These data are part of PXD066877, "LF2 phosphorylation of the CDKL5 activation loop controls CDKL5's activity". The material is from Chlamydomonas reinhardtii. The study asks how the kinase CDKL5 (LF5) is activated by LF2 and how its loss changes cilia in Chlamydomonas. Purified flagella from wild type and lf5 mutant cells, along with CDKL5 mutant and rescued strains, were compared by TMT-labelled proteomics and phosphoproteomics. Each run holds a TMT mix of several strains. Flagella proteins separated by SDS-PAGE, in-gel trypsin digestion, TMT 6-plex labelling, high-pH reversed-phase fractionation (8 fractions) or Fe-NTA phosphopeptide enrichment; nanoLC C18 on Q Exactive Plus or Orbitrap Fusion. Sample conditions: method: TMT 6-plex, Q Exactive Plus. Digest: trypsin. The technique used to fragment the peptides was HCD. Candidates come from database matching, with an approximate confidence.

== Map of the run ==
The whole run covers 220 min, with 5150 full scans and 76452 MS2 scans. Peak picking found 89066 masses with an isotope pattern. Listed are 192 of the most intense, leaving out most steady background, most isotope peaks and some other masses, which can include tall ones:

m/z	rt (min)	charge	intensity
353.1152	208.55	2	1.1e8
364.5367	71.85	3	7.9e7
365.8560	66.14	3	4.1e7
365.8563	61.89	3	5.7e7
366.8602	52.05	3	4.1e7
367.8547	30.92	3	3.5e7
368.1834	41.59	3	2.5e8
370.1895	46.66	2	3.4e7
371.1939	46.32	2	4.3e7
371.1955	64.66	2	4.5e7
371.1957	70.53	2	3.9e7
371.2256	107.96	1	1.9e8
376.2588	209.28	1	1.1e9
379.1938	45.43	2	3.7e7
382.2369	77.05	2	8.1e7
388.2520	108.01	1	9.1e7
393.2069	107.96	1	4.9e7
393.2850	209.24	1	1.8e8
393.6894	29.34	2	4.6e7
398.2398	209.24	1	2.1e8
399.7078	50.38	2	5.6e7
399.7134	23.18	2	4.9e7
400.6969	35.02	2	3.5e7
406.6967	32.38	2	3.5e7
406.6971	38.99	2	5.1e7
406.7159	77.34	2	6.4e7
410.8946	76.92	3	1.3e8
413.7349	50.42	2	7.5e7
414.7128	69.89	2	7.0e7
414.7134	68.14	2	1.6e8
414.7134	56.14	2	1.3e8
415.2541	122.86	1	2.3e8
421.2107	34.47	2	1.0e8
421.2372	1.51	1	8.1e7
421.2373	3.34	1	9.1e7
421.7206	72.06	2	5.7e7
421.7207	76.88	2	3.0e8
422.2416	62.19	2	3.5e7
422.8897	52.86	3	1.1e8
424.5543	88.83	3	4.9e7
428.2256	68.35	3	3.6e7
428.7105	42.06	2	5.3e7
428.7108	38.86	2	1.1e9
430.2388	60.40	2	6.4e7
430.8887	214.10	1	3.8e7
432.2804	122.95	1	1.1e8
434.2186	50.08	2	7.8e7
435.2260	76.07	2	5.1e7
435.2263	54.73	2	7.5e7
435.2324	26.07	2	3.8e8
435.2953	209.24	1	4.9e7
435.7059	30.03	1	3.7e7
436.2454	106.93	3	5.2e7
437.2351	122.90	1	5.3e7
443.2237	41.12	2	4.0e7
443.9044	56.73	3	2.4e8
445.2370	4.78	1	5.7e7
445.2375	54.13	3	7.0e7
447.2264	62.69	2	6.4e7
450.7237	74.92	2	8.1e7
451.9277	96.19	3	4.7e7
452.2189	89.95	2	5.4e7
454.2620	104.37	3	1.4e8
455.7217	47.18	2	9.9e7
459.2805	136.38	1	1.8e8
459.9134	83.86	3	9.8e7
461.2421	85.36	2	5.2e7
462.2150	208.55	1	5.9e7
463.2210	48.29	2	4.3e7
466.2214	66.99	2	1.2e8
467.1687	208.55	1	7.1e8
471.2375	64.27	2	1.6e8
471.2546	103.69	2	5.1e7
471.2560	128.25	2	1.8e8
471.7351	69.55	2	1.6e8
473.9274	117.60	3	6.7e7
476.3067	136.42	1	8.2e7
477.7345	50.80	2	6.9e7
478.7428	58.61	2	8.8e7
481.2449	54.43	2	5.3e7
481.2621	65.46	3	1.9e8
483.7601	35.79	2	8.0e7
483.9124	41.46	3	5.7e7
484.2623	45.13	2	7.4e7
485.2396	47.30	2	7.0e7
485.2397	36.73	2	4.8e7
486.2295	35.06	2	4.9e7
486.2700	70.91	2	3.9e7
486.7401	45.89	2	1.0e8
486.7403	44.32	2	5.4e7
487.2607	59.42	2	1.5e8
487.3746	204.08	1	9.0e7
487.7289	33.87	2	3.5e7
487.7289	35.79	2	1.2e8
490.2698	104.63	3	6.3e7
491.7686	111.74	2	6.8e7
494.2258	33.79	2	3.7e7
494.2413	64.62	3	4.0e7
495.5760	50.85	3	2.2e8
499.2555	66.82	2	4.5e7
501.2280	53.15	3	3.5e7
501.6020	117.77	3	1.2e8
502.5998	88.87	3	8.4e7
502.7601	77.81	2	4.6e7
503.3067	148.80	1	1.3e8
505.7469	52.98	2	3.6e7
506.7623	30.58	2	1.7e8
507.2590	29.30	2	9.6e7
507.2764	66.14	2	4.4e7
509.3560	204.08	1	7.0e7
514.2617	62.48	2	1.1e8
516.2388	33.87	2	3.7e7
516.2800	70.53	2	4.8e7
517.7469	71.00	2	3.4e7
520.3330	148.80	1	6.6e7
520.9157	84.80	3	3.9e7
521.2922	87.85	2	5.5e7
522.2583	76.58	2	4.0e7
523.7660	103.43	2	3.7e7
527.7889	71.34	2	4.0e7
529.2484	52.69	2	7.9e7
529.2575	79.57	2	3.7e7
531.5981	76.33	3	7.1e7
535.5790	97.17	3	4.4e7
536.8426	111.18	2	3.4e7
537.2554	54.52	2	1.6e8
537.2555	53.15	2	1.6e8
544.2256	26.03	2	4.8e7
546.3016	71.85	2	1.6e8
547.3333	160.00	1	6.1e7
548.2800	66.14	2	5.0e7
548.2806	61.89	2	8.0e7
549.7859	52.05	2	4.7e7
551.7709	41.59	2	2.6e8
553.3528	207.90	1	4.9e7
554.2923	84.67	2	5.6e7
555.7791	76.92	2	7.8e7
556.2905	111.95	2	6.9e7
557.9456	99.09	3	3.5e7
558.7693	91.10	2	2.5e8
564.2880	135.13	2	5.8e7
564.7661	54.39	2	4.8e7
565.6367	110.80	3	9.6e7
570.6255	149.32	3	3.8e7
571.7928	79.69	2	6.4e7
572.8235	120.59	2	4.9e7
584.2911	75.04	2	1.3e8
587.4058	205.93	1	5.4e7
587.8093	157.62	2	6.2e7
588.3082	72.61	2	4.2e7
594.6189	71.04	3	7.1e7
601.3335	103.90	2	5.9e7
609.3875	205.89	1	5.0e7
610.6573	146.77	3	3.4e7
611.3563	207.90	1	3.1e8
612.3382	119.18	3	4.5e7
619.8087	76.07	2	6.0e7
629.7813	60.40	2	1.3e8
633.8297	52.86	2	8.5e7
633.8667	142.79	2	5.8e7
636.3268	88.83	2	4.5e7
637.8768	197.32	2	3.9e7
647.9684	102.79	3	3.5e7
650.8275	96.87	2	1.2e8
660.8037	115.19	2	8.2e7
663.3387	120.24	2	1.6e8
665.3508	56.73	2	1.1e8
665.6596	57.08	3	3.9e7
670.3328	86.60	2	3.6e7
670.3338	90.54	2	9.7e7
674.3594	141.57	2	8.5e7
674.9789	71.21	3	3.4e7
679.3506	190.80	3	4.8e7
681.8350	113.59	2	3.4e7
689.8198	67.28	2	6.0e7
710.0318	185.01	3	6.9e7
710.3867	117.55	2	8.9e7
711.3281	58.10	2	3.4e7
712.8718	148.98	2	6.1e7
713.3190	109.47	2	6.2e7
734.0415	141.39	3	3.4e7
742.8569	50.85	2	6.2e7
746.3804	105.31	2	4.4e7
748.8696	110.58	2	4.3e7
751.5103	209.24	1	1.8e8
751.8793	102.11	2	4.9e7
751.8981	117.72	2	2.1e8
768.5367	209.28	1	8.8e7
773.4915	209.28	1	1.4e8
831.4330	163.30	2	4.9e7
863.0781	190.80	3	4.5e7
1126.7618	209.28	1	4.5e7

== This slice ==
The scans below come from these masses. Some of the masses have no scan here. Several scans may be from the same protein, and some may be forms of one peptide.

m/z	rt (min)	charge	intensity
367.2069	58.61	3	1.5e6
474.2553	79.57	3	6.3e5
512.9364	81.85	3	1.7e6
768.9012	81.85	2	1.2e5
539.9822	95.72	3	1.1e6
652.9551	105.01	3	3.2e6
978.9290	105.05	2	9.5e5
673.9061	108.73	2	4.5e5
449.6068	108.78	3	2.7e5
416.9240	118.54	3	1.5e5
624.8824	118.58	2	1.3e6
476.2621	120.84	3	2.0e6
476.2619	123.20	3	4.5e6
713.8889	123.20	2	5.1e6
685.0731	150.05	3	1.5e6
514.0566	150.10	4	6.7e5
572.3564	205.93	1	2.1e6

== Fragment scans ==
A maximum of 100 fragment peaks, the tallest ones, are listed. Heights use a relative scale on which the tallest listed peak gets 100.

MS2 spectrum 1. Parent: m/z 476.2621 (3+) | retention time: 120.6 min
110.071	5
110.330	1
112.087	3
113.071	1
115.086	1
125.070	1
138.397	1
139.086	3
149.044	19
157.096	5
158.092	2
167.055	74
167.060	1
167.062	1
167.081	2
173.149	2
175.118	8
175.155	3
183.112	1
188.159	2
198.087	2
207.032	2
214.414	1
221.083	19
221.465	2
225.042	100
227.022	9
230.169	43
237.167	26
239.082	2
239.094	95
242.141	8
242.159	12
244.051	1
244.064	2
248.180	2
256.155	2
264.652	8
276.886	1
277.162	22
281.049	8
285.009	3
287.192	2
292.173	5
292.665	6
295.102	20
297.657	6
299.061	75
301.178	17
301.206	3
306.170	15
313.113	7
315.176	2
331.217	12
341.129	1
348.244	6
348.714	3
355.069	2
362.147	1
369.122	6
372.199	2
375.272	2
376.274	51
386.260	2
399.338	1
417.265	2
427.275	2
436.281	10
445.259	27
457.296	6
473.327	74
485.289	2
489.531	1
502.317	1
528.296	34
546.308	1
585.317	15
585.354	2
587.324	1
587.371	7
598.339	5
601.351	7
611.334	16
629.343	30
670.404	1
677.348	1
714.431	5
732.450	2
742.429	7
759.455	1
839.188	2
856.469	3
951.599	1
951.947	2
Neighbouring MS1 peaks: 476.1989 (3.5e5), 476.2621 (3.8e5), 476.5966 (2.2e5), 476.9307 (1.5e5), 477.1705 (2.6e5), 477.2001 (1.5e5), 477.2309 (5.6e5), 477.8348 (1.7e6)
Plausible peptides: {"(tmt)-TNTT(ph)LNPK(tmt)": "tentative", "(tmt)-TNT(ph)TLNPK(tmt)": "doubtful"}
Positional isomers that this scan does not fully resolve.
Protein: RIB72 protein (CHLRE_02g091700v5, Q8LKK4)
Labelled peaks under the best match: 230.17 intact tag, 237.17 y2++, 331.22 b1+, 376.27 y1+, 417.27 a2+, 445.26 b2+, 473.33 y2+, 528.30 b3-H2O+, 546.31 b3+, 587.37 y3+, 629.34 b4-H3PO4+, 742.43 b5-H3PO4+, 856.47 b6-H3PO4+

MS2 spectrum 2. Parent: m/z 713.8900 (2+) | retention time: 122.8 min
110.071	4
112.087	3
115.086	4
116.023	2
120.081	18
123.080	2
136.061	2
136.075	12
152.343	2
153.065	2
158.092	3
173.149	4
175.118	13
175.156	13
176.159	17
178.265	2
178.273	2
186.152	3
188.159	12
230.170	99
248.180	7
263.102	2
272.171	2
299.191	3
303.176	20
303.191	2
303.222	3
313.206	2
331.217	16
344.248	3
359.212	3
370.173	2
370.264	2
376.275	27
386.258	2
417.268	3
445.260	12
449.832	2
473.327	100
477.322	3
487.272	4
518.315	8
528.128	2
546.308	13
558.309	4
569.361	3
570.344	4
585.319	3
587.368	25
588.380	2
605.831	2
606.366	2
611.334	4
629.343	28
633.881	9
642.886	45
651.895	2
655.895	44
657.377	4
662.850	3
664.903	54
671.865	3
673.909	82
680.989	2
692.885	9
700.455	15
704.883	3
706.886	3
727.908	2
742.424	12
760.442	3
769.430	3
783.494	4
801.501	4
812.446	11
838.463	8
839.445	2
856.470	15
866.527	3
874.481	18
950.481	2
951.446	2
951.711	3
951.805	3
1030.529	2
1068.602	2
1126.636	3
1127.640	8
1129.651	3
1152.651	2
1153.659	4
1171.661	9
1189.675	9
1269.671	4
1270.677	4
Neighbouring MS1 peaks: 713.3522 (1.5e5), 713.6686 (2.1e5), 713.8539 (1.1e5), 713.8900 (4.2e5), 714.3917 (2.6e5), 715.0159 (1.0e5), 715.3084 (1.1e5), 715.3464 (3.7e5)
Plausible peptides: {"(tmt)-TNTT(ph)LNPK(tmt)": "fairly confident"}
Protein: RIB72 protein (CHLRE_02g091700v5, Q8LKK4)
Labelled peaks: 230.17 intact tag, 303.22 a1+, 331.22 b1+, 376.28 y1+, 417.27 a2+, 445.26 b2+, 473.33 y2+, 518.32 a3+, 546.31 b3+, 569.36 y3-H2O+, 570.34 y3-NH3+, 587.37 y3+, 629.34 b4-H3PO4+, 664.90 precursor-H3PO4++, 700.46 y4+, 704.88 precursor-H2O++, 742.42 b5-H3PO4+, 783.49 y5-H3PO4+, 856.47 b6-H3PO4+
Another precursor seems to contribute: (tmt)-EGAAVYETK(tmt), charge 2, m/z 713.41; its peaks: 477.32 y2+, 487.27 b3+, 558.31 b4+, 606.37 y3+, 657.38 b5+, 769.43 y4+

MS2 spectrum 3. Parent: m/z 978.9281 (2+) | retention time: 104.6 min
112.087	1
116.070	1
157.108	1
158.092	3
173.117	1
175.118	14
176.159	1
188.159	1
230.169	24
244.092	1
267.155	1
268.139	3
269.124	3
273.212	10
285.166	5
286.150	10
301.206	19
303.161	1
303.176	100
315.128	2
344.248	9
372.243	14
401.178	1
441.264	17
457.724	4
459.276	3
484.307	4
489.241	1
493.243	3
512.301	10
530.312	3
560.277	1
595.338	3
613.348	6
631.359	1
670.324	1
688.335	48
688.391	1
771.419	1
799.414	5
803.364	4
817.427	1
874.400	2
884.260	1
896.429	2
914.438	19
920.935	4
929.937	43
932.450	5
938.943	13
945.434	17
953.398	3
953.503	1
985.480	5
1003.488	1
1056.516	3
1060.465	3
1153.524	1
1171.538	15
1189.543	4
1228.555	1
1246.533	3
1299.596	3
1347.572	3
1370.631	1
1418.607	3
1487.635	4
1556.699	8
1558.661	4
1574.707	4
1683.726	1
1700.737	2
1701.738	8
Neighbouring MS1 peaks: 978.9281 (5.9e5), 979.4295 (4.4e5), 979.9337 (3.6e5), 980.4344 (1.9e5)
Plausible peptides: {"(tmt)-AAS(ph)ATGEDAADGAAADQR": "fairly confident", "(tmt)-AASAT(ph)GEDAADGAAADQR": "doubtful"}
Positional isomers that this scan does not fully resolve.
Protein: Paladin (CHLRE_01g054800v5, A0A2K3E8A8)
Labelled peaks under the best match: 112.09 imm. R-NH3, 157.11 y1-H2O+, 158.09 y1-NH3+, 175.12 y1+, 230.17 intact tag, 244.09 int DQ, 273.21 a1+, 285.17 y2-H2O+, 286.15 y2-NH3+, 301.21 b1+, 303.18 y2+, 315.13 int ADQ, 344.25 a2+, 372.24 b2+, 401.18 y3-NH3+, 441.26 b3-H3PO4+, 489.24 y4+, 512.30 b4-H3PO4+, 560.28 y5+, 613.35 b5-H3PO4+, 670.32 y7-H2O+, 688.34 y7+, 799.41 b7-H3PO4+, 803.36 y8+, 874.40 y9+, 914.44 b8-H3PO4+, 929.94 precursor-H3PO4++, 945.43 y10+, 985.48 b9-H3PO4+, 1056.52 b10-H3PO4+, 1060.47 y11+, 1171.54 b11-H3PO4+, 1228.56 b12-H3PO4+, 1246.53 y13+, 1299.60 b13-H3PO4+, 1347.57 y14+, 1370.63 b14-H3PO4+, 1418.61 y15+, 1487.64 y16-H3PO4+, 1556.70 b16-H3PO4+, 1558.66 y17-H3PO4+

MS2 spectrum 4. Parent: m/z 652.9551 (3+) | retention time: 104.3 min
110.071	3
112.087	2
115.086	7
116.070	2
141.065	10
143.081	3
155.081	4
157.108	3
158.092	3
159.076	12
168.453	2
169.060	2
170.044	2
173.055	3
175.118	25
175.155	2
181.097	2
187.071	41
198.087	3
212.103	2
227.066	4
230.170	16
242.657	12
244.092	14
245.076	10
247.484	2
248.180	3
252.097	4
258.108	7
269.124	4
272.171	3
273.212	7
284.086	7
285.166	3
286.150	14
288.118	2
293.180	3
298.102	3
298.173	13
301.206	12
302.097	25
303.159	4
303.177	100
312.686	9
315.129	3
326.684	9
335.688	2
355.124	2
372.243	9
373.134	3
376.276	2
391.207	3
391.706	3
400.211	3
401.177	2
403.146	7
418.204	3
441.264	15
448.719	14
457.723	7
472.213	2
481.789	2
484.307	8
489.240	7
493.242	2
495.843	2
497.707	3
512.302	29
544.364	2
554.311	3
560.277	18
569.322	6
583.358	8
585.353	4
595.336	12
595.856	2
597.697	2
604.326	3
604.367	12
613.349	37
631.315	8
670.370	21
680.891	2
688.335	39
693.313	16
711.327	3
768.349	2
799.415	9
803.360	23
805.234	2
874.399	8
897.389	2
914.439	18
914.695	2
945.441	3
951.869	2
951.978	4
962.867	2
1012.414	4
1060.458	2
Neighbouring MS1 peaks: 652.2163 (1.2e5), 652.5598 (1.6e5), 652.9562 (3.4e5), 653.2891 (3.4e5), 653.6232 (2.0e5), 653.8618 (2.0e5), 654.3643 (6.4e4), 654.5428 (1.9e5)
The same neutral mass as scan 3, at another charge and at about the same time. Shared peaks include that scan's y2+, y4+, y5+, y7+, y8+, y9+, y10+ and y11+.
Plausible peptides: {"(tmt)-AAS(ph)ATGEDAADGAAADQR": "confident"}
Protein: Paladin (CHLRE_01g054800v5, A0A2K3E8A8)
Labelled peaks: 112.09 imm. R-NH3, 115.09 int AA-CO, 141.07 int TG-H2O, 143.08 int AA, 157.11 y1-H2O+, 158.09 y1-NH3+, 159.08 int TG, 169.06 int GE-H2O, 173.06 int DG, 175.12 y1+, 187.07 int GE, 227.07 int ED-H2O, 230.17 intact tag, 244.09 int DQ, 245.08 int ED, 258.11 int DAA, 273.21 a1+, 284.09 int GED-H2O, 285.17 y2-H2O+, 286.15 y2-NH3+, 288.12 int TGE, 301.21 b1+, 302.10 int GED, 303.18 y2+, 315.13 int ADQ, 372.24 b2+, 373.13 int GEDA, 401.18 y3-NH3+, 403.15 int TGED, 418.20 y3+, 441.26 b3-H3PO4+, 472.21 y4-NH3+, 489.24 y4+, 512.30 b4-H3PO4+, 560.28 y5+, 613.35 b5-H3PO4+, 631.32 y6+, 670.37 b6-H3PO4+, 688.34 y7+, 693.31 b5-H2O+, 711.33 b5+, 768.35 b6+, 799.42 b7-H3PO4+, 803.36 y8+, 874.40 y9+, 897.39 b7+, 914.44 b8-H3PO4+, 945.44 y10+, 1012.41 b8+, 1060.46 y11+

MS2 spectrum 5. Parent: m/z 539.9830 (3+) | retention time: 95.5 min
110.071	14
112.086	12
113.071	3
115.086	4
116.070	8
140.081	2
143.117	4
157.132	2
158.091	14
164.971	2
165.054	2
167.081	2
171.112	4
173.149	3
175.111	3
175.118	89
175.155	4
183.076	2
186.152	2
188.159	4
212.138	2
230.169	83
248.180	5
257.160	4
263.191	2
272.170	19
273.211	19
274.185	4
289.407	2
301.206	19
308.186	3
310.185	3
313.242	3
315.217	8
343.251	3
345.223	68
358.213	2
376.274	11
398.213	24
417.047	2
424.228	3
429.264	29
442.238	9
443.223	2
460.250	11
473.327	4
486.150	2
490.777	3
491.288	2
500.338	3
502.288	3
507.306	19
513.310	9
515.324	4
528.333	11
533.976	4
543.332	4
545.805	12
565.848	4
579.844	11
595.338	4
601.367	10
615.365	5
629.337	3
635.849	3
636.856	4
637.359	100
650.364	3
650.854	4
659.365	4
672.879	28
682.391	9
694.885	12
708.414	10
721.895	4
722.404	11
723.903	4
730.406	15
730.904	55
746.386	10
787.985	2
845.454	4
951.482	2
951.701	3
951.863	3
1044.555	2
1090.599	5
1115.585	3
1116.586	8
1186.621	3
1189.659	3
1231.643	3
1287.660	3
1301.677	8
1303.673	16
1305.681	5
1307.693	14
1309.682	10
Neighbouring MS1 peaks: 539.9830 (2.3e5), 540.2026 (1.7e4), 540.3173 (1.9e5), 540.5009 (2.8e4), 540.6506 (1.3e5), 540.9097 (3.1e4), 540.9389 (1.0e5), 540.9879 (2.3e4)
Plausible peptides: {"(tmt)-AQVSGK(tmt)EDAVR": "confident"}
Protein: RIB72 protein (CHLRE_02g091700v5, Q8LKK4)
Labelled peaks: 112.09 imm. R-NH3, 143.12 int AV-CO, 158.09 y1-NH3+, 171.11 int AV, 175.12 y1+, 230.17 intact tag, 257.16 y2-NH3+, 273.21 a1+, 274.19 y2+, 301.21 b1+, 345.22 y3+, 429.26 b2+, 442.24 y4-H2O+, 443.22 y4-NH3+, 460.25 y4+, 500.34 a3+, 502.29 y7++, 515.32 b6++, 528.33 b3+, 533.98 precursor-H2O+++, 545.81 y8++, 579.84 b7++, 595.34 y9++, 615.37 b4+, 637.36 b8++, 650.36 y10-H2O++, 650.85 y10-NH3++, 659.37 y10++, 672.88 b9++, 722.40 b10++, 1090.60 y8+, 1189.66 y9+

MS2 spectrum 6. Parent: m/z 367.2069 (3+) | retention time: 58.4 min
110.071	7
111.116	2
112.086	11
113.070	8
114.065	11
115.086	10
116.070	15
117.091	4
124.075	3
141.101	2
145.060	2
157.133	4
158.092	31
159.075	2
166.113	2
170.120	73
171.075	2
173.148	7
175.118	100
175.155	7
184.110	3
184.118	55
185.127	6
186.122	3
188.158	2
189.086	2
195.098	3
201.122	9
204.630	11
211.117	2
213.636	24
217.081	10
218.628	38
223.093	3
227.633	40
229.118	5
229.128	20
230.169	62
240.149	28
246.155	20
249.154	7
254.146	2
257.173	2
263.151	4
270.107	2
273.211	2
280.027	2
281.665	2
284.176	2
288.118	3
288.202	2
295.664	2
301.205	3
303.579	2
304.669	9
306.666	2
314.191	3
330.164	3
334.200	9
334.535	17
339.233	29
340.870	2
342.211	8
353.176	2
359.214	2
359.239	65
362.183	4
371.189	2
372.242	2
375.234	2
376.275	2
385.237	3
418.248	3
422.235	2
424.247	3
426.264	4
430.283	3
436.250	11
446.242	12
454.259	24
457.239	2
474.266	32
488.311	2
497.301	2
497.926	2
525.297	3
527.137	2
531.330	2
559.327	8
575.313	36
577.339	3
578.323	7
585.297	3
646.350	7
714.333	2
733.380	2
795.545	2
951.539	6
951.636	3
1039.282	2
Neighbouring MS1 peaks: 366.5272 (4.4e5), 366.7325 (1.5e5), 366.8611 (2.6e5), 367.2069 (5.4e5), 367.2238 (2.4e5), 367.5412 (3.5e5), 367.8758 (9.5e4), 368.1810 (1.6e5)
Plausible peptides: {"(tmt)-HSATDLAR": "confident"}
Protein: RIB72 protein (CHLRE_02g091700v5, Q8LKK4)
Labelled peaks: 110.07 imm. H, 112.09 imm. R-NH3, 157.13 int LA-CO, 158.09 y1-NH3+, 159.08 int SA, 175.12 y1+, 184.12 b1++, 185.13 int LA, 189.09 int TD-CO, 201.12 int DL-CO, 217.08 int TD, 218.63 b2-H2O++, 227.63 b2++, 229.12 int DL, 229.13 y2-NH3+, 230.17 intact tag, 246.16 y2+, 254.15 b3-H2O++, 263.15 b3++, 270.11 int ATD-H2O, 288.12 int ATD, 304.67 b4-H2O++, 330.16 int TDL, 339.23 a1+, 342.21 y3-NH3+, 359.24 y3+, 362.18 b5-H2O++, 371.19 b5++, 426.26 a2+, 436.25 b2-H2O+, 454.26 b2+, 457.24 y4-NH3+, 474.27 y4+, 497.30 a3+, 525.30 b3+, 575.31 y5+, 646.35 y6+, 733.38 y7+

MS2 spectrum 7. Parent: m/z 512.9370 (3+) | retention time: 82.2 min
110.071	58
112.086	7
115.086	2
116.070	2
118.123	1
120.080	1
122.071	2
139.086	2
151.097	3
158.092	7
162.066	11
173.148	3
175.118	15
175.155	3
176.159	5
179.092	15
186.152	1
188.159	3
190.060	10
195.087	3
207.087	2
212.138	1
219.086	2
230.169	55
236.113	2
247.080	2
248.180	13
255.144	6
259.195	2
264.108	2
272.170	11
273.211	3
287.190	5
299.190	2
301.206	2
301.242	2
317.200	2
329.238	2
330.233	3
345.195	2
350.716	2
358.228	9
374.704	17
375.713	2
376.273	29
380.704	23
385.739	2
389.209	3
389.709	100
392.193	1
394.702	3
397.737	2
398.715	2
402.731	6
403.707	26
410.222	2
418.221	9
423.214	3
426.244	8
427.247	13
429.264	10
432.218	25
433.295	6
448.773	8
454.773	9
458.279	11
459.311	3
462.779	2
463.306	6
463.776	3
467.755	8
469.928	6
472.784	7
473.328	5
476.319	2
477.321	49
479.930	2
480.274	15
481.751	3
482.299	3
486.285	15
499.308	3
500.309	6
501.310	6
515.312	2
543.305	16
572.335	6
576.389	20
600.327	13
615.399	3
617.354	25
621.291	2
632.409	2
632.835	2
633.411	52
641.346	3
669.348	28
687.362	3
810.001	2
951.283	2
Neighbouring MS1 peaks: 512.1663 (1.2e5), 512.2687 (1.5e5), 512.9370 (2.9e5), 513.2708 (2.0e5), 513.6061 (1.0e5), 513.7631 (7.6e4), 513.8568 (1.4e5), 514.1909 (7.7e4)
Plausible peptides: {"(tmt)-GAAGGGS(ph)HGVTK(tmt)": "confident"}
Protein: PGG domain-containing protein (CHLRE_04g227950v5, A0A2K3DUR2)
Labelled peaks: 110.07 imm. H, 195.09 int HG, 230.17 intact tag, 259.20 a1+, 287.19 b1+, 330.23 a2+, 358.23 b2+, 376.27 y1+, 385.74 y5++, 403.71 b8-H3PO4++, 429.26 b3+, 432.22 b9-H3PO4++, 459.31 y2-H2O+, 477.32 y2+, 480.27 precursor-H3PO4+++, 481.75 b10-H3PO4++, 486.29 b4+, 515.31 a5+, 543.31 b5+, 572.34 a6+, 576.39 y3+, 600.33 b6+, 615.40 y4-H2O+, 633.41 y4+, 669.35 b7-H3PO4+

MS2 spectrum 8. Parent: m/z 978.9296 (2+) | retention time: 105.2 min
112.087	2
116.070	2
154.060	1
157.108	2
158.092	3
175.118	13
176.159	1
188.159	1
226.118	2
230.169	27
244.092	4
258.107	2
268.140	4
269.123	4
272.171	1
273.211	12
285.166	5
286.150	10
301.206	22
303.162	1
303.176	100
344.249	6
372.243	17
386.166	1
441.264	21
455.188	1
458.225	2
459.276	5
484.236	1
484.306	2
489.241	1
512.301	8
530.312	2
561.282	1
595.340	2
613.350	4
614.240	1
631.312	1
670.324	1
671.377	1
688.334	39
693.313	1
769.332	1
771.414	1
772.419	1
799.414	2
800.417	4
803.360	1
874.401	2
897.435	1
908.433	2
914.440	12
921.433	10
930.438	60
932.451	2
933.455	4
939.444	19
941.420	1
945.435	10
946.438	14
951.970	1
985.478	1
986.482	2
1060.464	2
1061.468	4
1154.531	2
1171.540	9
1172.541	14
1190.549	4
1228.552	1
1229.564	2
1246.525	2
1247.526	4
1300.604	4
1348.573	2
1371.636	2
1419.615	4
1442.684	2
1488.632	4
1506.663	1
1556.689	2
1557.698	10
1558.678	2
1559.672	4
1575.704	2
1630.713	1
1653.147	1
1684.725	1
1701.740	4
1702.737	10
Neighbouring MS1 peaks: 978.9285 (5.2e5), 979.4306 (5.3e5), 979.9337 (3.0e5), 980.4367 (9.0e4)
Same neutral mass as scan 4, at another charge. A modification may sit on another residue here, which would move the fragments between the two sites. The peaks in common include that scan's y2+, y4+, y6+, y7+, y8+, y9+, y10+ and y11+.
Plausible peptides: {"(tmt)-AASAT(ph)GEDAADGAAADQR": "fairly confident", "(tmt)-AAS(ph)ATGEDAADGAAADQR": "doubtful"}
Positional isomers that this scan does not fully resolve.
Protein: Paladin (CHLRE_01g054800v5, A0A2K3E8A8)
Labelled peaks under the best match: 112.09 imm. R-NH3, 157.11 y1-H2O+, 158.09 y1-NH3+, 175.12 y1+, 230.17 intact tag, 244.09 int DQ, 258.11 int DAA, 273.21 a1+, 285.17 y2-H2O+, 286.15 y2-NH3+, 301.21 b1+, 303.18 y2+, 344.25 a2+, 372.24 b2+, 386.17 int AADQ, 441.26 b3-H2O+, 459.28 b3+, 489.24 y4+, 512.30 b4-H2O+, 530.31 b4+, 613.35 b5-H3PO4+, 631.31 y6+, 670.32 y7-H2O+, 688.33 y7+, 693.31 b5-H2O+, 799.41 b7-H3PO4+, 803.36 y8+, 874.40 y9+, 914.44 b8-H3PO4+, 945.44 y10+, 985.48 b9-H3PO4+, 1060.46 y11+, 1171.54 b11-H3PO4+, 1228.55 b12-H3PO4+, 1229.56 b12-H3PO4+ M+1, 1246.53 y13+, 1556.69 b16-H3PO4+, 1558.68 y17-H3PO4+

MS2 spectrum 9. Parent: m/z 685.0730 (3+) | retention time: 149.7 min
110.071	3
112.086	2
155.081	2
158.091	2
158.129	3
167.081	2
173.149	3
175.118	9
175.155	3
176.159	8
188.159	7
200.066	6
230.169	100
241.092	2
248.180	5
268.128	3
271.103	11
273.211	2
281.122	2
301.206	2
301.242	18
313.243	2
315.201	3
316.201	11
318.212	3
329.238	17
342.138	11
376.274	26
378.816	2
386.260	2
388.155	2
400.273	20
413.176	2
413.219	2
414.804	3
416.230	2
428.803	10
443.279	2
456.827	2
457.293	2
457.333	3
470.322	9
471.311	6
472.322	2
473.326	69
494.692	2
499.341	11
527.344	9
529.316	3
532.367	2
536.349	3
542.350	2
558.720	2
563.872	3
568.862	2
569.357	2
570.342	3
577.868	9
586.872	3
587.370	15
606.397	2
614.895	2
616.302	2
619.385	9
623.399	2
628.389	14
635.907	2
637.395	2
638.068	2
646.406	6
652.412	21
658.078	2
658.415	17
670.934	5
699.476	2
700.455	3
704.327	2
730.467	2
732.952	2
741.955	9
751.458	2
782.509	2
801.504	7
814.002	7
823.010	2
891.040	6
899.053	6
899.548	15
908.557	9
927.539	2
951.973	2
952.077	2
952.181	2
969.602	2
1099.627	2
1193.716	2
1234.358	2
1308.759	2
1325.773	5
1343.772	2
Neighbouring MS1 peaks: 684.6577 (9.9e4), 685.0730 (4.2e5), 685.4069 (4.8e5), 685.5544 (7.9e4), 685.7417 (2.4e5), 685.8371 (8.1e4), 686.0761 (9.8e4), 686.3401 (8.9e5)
Against scan 2, the neutral mass is about 626.43 Da heavier. The peaks in common include that scan's y1+, y2+, y3+ and y4+.
Plausible peptides: {"(tmt)-VAVK(tmt)T(ph)NTTLNPK(tmt)": "fairly confident", "(tmt)-VAVK(tmt)TNT(ph)TLNPK(tmt)": "doubtful"}
Positional isomers that this scan does not fully resolve.
Protein: RIB72 protein (CHLRE_02g091700v5, Q8LKK4)
Labelled peaks under the best match: 230.17 intact tag, 301.24 a1+, 329.24 b1+, 376.27 y1+, 400.27 b2+, 428.80 b4++, 457.33 int VK(tmt), 470.32 b5-H3PO4++, 473.33 y2+, 499.34 b3+, 527.34 b6-H3PO4++, 569.36 y3-H2O+, 570.34 y3-NH3+, 577.87 b7-H3PO4++, 587.37 y3+, 628.39 b8-H3PO4++, 652.41 precursor-H3PO4+++, 700.46 y4+, 741.96 b10-H3PO4++, 801.50 y5+, 814.00 y11-H3PO4++, 1099.63 y8-H3PO4+

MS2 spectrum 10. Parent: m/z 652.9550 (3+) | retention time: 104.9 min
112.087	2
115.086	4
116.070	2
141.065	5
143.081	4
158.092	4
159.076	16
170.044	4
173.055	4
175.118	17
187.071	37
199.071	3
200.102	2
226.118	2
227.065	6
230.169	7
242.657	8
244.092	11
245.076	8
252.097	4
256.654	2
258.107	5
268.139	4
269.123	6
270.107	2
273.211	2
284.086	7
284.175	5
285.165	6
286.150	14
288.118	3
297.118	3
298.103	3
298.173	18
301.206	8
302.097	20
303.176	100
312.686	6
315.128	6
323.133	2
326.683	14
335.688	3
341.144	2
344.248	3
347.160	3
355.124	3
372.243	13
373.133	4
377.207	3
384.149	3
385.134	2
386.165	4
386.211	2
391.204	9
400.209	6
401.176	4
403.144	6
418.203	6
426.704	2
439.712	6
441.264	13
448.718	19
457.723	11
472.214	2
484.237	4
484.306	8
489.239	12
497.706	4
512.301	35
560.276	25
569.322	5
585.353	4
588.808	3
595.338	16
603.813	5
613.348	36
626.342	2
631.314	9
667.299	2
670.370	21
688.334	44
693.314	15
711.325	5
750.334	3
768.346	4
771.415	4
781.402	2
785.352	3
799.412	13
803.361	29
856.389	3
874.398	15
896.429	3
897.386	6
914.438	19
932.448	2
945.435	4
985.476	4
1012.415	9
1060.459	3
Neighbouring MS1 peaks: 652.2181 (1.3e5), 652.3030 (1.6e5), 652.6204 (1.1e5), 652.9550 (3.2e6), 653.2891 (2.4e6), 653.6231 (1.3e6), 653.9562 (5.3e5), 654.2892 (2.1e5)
Same precursor as scan 4. Shared peaks include scan 4's y4+, y5+, y6+, y7+, y8+, y9+, y10+ and y11+.
Plausible peptides: {"(tmt)-AAS(ph)ATGEDAADGAAADQR": "confident"}
Protein: Paladin (CHLRE_01g054800v5, A0A2K3E8A8)
Labelled peaks: 112.09 imm. R-NH3, 115.09 int AA-CO, 141.07 int TG-H2O, 143.08 int AA, 158.09 y1-NH3+, 159.08 int TG, 173.06 int DG, 175.12 y1+, 187.07 int GE, 200.10 int GAA, 227.07 int ED-H2O, 230.17 intact tag, 244.09 int DQ, 245.08 int ED, 258.11 int DAA, 270.11 int TGE-H2O, 273.21 a1+, 284.09 int GED-H2O, 285.17 y2-H2O+, 286.15 y2-NH3+, 288.12 int TGE, 301.21 b1+, 302.10 int GED, 303.18 y2+, 315.13 int ADQ, 344.25 a2+, 372.24 b2+, 373.13 int GEDA, 386.17 int AADQ, 401.18 y3-NH3+, 403.14 int TGED, 418.20 y3+, 441.26 b3-H3PO4+, 472.21 y4-NH3+, 489.24 y4+, 512.30 b4-H3PO4+, 560.28 y5+, 613.35 b5-H3PO4+, 631.31 y6+, 670.37 b6-H3PO4+, 688.33 y7+, 693.31 b5-H2O+, 711.33 b5+, 750.33 b6-H2O+, 768.35 b6+, 785.35 y8-H2O+, 799.41 b7-H3PO4+, 803.36 y8+, 856.39 y9-H2O+, 874.40 y9+, 897.39 b7+, 914.44 b8-H3PO4+, 945.44 y10+, 985.48 b9-H3PO4+, 1012.42 b8+, 1060.46 y11+

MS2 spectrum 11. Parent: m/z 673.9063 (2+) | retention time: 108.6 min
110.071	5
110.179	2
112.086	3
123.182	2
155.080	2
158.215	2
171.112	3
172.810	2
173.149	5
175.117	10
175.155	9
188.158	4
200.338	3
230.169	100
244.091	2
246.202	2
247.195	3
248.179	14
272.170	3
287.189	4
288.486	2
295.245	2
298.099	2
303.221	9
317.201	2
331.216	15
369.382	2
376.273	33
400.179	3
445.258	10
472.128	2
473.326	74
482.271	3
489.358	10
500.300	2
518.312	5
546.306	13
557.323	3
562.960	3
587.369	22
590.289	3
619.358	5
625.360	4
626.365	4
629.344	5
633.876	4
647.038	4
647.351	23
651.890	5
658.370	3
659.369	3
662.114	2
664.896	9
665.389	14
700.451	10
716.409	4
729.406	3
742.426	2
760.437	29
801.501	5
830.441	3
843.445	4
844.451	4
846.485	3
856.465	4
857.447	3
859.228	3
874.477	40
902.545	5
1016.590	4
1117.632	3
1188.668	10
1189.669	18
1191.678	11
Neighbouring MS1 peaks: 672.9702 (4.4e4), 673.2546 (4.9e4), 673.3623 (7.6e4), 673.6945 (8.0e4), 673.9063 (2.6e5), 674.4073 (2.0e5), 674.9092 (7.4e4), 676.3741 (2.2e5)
Against scan 2, this peptide measures about 79.97 Da lighter. The peaks in common include scan 2's b1+, b2+, b3+, y1+, y2+, y3+ and y4+.
Plausible peptides: {"(tmt)-TNTTLNPK(tmt)": "confident"}
Protein: RIB72 protein (CHLRE_02g091700v5, Q8LKK4)
Labelled peaks: 230.17 intact tag, 303.22 a1+, 331.22 b1+, 376.27 y1+, 445.26 b2+, 473.33 y2+, 518.31 a3+, 546.31 b3+, 587.37 y3+, 619.36 a4+, 629.34 b4-H2O+, 647.35 b4+, 664.90 precursor-H2O++, 665.39 precursor-NH3++, 700.45 y4+, 742.43 b5-H2O+, 760.44 b5+, 801.50 y5+, 846.49 a6+, 856.47 b6-H2O+, 857.45 b6-NH3+, 874.48 b6+, 902.55 y6+, 1016.59 y7+

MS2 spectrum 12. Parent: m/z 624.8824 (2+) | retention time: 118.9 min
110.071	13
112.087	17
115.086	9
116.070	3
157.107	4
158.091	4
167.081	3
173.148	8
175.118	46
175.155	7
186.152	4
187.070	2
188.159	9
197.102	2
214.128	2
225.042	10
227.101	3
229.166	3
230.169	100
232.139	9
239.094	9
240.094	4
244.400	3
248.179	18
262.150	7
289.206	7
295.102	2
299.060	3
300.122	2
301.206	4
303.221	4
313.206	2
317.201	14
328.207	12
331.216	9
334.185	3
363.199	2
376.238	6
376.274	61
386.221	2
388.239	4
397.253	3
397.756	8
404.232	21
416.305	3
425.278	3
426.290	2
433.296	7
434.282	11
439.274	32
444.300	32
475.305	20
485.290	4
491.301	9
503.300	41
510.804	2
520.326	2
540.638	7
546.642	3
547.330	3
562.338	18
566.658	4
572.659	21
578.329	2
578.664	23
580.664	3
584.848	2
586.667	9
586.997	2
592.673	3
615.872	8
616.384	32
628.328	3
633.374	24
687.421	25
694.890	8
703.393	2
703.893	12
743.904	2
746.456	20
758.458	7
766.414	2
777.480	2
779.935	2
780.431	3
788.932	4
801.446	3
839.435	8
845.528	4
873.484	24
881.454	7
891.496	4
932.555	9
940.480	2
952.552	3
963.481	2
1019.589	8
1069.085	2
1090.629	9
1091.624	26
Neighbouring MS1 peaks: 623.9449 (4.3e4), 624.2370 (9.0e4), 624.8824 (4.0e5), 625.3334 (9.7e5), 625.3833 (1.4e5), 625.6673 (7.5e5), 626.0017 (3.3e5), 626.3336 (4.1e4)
Plausible peptides: {"(tmt)-SSVIAADK(tmt)": "confident"}
Protein: RIB72 protein (CHLRE_02g091700v5, Q8LKK4)
Labelled peaks: 230.17 intact tag, 289.21 a1+, 317.20 b1+, 376.24 a2+, 376.27 y1+, 386.22 b2-H2O+, 404.23 b2+, 475.31 a3+, 485.29 b3-H2O+, 491.30 y2+, 503.30 b3+, 562.34 y3+, 615.87 precursor-H2O++, 616.38 b4+, 633.37 y4+, 687.42 b5+, 746.46 y5+, 758.46 b6+, 845.53 y6+, 873.48 b7+, 932.56 y7+

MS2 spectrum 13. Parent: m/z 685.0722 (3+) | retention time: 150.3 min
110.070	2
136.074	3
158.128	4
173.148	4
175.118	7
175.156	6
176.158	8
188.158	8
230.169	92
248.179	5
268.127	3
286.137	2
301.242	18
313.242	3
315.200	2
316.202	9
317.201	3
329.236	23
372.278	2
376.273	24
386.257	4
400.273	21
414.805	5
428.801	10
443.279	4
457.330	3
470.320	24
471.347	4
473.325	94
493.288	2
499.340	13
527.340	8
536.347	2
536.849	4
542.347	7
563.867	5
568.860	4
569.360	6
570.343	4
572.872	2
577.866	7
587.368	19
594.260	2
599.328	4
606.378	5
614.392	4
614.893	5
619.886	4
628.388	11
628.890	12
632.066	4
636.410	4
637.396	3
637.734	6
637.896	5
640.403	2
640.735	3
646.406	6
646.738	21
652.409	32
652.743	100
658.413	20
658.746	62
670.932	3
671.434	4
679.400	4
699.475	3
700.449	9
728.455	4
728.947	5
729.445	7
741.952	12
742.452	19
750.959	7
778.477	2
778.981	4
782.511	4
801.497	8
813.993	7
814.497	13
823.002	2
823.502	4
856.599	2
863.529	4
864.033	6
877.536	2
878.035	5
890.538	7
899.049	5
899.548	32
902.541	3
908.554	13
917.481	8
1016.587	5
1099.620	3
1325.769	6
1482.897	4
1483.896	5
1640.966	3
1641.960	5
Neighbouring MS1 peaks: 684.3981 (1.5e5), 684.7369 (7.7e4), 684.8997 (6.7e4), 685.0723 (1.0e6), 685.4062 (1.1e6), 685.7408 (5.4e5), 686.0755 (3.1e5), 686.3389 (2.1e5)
The same precursor as scan 9. Shared peaks include that scan's b2+, b3+, b4++, y1+, y2+, y3+, y4+ and y5+.
Plausible peptides: {"(tmt)-VAVK(tmt)T(ph)NTTLNPK(tmt)": "confident"}
Protein: RIB72 protein (CHLRE_02g091700v5, Q8LKK4)
Labelled peaks: 230.17 intact tag, 301.24 a1+, 329.24 b1+, 372.28 a2+, 376.27 y1+, 400.27 b2+, 428.80 b4++, 470.32 b5-H3PO4++, 471.35 a3+, 473.33 y2+, 499.34 b3+, 527.34 b6-H3PO4++, 569.36 y3-H2O+, 570.34 y3-NH3+, 577.87 b7-H3PO4++, 587.37 y3+, 628.39 b8-H3PO4++, 628.89 b8-H3PO4++ M+1, 652.41 precursor-H3PO4+++, 700.45 y4+, 728.95 y9-H3PO4++, 729.45 y9-H3PO4++ M+1, 741.95 b10-H3PO4++, 742.45 b10-H3PO4++ M+1, 778.48 y10-H3PO4++, 801.50 y5+, 813.99 y11-H3PO4++, 856.60 b4+, 902.54 y6+, 1016.59 y7+, 1099.62 y8-H3PO4+, 1482.90 b10-H3PO4+, 1483.90 b10-H3PO4+ M+1

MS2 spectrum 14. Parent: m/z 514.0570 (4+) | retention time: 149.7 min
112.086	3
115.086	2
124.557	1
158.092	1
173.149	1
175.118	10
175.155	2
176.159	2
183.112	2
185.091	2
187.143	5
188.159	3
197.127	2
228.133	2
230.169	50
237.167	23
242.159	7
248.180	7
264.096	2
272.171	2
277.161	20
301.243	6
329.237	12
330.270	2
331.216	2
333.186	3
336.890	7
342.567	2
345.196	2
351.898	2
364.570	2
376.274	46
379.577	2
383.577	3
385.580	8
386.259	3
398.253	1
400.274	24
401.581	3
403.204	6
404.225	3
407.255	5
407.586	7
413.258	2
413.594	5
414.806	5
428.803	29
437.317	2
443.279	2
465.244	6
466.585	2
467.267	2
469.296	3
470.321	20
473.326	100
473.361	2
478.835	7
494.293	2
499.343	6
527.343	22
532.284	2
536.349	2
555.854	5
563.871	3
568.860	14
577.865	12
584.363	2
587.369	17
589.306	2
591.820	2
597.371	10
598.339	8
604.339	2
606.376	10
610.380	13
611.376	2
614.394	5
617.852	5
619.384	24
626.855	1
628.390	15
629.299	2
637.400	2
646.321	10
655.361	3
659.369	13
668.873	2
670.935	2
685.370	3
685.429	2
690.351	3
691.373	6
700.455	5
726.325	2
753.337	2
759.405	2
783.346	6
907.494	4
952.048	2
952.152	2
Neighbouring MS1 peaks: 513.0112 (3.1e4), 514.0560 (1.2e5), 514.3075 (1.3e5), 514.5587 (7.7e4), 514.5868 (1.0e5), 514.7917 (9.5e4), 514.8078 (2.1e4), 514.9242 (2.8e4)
The same neutral mass as scan 9, in a different charge state and at about the same time. Shared peaks include that scan's b1+, b2+, b3+, b4++, y1+, y2+, y3+ and y4+.
Plausible peptides: {"(tmt)-VAVK(tmt)T(ph)NTTLNPK(tmt)": "fairly confident", "(tmt)-VAVK(tmt)TNT(ph)TLNPK(tmt)": "doubtful"}
Positional isomers that this scan does not fully resolve.
Protein: RIB72 protein (CHLRE_02g091700v5, Q8LKK4)
Labelled peaks under the best match: 228.13 int LN, 230.17 intact tag, 237.17 y2++, 301.24 a1+, 329.24 b1+, 376.27 y1+, 400.27 b2+, 428.80 b4++, 470.32 b5-H3PO4++, 473.33 y2+, 499.34 b3+, 527.34 b6-H3PO4++, 577.87 b7-H3PO4++, 587.37 y3+, 617.85 b7-H2O++, 626.86 b7++, 628.39 b8-H3PO4++, 700.46 y4+

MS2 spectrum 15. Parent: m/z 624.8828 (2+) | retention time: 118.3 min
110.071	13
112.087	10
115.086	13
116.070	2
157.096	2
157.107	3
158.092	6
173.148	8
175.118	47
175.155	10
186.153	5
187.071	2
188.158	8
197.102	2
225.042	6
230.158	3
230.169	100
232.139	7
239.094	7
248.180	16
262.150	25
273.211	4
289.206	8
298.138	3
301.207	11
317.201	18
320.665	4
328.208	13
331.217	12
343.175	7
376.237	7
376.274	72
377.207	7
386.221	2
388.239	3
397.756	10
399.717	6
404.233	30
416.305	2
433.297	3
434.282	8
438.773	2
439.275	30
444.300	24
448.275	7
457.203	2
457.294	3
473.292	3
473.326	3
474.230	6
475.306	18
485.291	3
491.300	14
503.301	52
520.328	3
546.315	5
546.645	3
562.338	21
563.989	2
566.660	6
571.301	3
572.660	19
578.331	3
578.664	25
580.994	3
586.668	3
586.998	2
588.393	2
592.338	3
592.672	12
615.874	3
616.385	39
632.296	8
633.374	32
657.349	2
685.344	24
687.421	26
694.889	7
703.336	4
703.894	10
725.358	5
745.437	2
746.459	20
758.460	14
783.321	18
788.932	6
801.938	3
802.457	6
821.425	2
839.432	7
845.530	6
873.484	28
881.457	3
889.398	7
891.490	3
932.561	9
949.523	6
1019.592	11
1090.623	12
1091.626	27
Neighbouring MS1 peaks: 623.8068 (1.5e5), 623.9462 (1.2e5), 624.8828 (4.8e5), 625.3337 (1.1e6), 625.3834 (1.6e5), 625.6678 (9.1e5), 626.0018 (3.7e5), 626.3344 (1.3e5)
The same precursor as scan 12. Shared peaks include scan 12's b7+, y1+, y2+, y3+, y4+, y5+, y6+ and y7+.
Plausible peptides: {"(tmt)-SSVIAADK(tmt)": "confident"}
Protein: RIB72 protein (CHLRE_02g091700v5, Q8LKK4)
Labelled peaks: 230.17 intact tag, 289.21 a1+, 317.20 b1+, 376.24 a2+, 376.27 y1+, 386.22 b2-H2O+, 404.23 b2+, 473.29 y2-H2O+, 475.31 a3+, 485.29 b3-H2O+, 491.30 y2+, 503.30 b3+, 562.34 y3+, 588.39 a4+, 615.87 precursor-H2O++, 616.39 b4+, 633.37 y4+, 687.42 b5+, 746.46 y5+, 758.46 b6+, 845.53 y6+, 873.48 b7+, 932.56 y7+

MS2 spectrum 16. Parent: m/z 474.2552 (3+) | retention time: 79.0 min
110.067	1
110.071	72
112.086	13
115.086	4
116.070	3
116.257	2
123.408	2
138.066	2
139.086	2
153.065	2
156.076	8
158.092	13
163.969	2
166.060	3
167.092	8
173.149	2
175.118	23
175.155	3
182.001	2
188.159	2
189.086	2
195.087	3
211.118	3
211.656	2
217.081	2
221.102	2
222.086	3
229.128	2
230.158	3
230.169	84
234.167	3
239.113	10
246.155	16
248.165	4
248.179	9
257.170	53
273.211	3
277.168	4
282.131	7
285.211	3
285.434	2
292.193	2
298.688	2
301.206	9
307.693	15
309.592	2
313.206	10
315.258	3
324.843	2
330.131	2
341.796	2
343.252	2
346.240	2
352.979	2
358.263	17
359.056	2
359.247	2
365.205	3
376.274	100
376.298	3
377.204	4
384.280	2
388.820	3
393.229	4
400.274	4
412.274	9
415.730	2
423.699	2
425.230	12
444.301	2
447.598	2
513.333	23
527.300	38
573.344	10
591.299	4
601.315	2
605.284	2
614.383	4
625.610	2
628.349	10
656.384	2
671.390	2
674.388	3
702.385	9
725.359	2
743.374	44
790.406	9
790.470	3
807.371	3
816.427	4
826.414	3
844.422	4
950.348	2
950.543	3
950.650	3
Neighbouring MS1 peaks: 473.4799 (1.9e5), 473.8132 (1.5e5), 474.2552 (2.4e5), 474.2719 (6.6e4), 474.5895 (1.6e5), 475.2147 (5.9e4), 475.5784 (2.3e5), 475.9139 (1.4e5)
Plausible peptides: {"(tmt)-M(ox)VDTDTHK(tmt)": "confident"}
Protein: RIB72 protein (CHLRE_02g091700v5, Q8LKK4)
Labelled peaks: 110.07 imm. H, 230.17 intact tag, 257.17 y2++, 298.69 y3-H2O++, 307.69 y3++, 358.26 y1-H2O+, 359.25 y1-NH3+, 365.21 y4++, 376.27 y1+, 377.20 b1+, 412.27 b2-CH4SO+, 415.73 y5++, 513.33 y2+, 527.30 b3-CH4SO+, 591.30 b3+, 614.38 y3+, 628.35 b4-CH4SO+, 743.37 b5-CH4SO+, 807.37 b5+, 844.42 b6-CH4SO+

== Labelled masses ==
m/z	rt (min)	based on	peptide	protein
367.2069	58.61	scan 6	(tmt)-HSATDLAR	RIB72 protein (Q8LKK4)
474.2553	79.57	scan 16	(tmt)-M(ox)VDTDTHK(tmt)	RIB72 protein (Q8LKK4)
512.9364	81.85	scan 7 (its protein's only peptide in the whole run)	(tmt)-GAAGGGS(ph)HGVTK(tmt)	PGG domain-containing protein (A0A2K3DUR2) (rests on one peptide)
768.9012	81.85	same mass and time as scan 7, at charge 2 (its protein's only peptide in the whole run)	(tmt)-GAAGGGS(ph)HGVTK(tmt)	PGG domain-containing protein (A0A2K3DUR2) (rests on one peptide)
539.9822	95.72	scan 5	(tmt)-AQVSGK(tmt)EDAVR	RIB72 protein (Q8LKK4)
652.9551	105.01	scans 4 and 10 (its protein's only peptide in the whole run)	(tmt)-AAS(ph)ATGEDAADGAAADQR	Paladin (A0A2K3E8A8) (rests on one peptide)
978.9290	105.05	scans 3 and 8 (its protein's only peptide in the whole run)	(tmt)-AASAT(ph)GEDAADGAAADQR (site uncertain)	Paladin (A0A2K3E8A8) (rests on one peptide)
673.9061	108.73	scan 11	(tmt)-TNTTLNPK(tmt)	RIB72 protein (Q8LKK4)
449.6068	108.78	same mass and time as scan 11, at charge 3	(tmt)-TNTTLNPK(tmt)	RIB72 protein (Q8LKK4)
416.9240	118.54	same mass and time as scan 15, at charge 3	(tmt)-SSVIAADK(tmt)	RIB72 protein (Q8LKK4)
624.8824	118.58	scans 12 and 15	(tmt)-SSVIAADK(tmt)	RIB72 protein (Q8LKK4)
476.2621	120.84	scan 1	(tmt)-TNTT(ph)LNPK(tmt) (site uncertain)	RIB72 protein (Q8LKK4)
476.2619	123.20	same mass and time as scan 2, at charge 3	(tmt)-TNTT(ph)LNPK(tmt)	RIB72 protein (Q8LKK4)
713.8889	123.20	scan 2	(tmt)-TNTT(ph)LNPK(tmt)	RIB72 protein (Q8LKK4)
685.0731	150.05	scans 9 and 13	(tmt)-VAVK(tmt)T(ph)NTTLNPK(tmt)	RIB72 protein (Q8LKK4)
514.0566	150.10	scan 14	(tmt)-VAVK(tmt)T(ph)NTTLNPK(tmt) (site uncertain)	RIB72 protein (Q8LKK4)
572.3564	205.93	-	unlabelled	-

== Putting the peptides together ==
- Scans 1, 2, 5, 6, 9, 11, 12, 13, 14, 15 and 16: 6 peptides of RIB72 protein (CHLRE_02g091700v5, Q8LKK4). These scans cover residues 330-341, 452-467 and 564-582 of its 635 residues.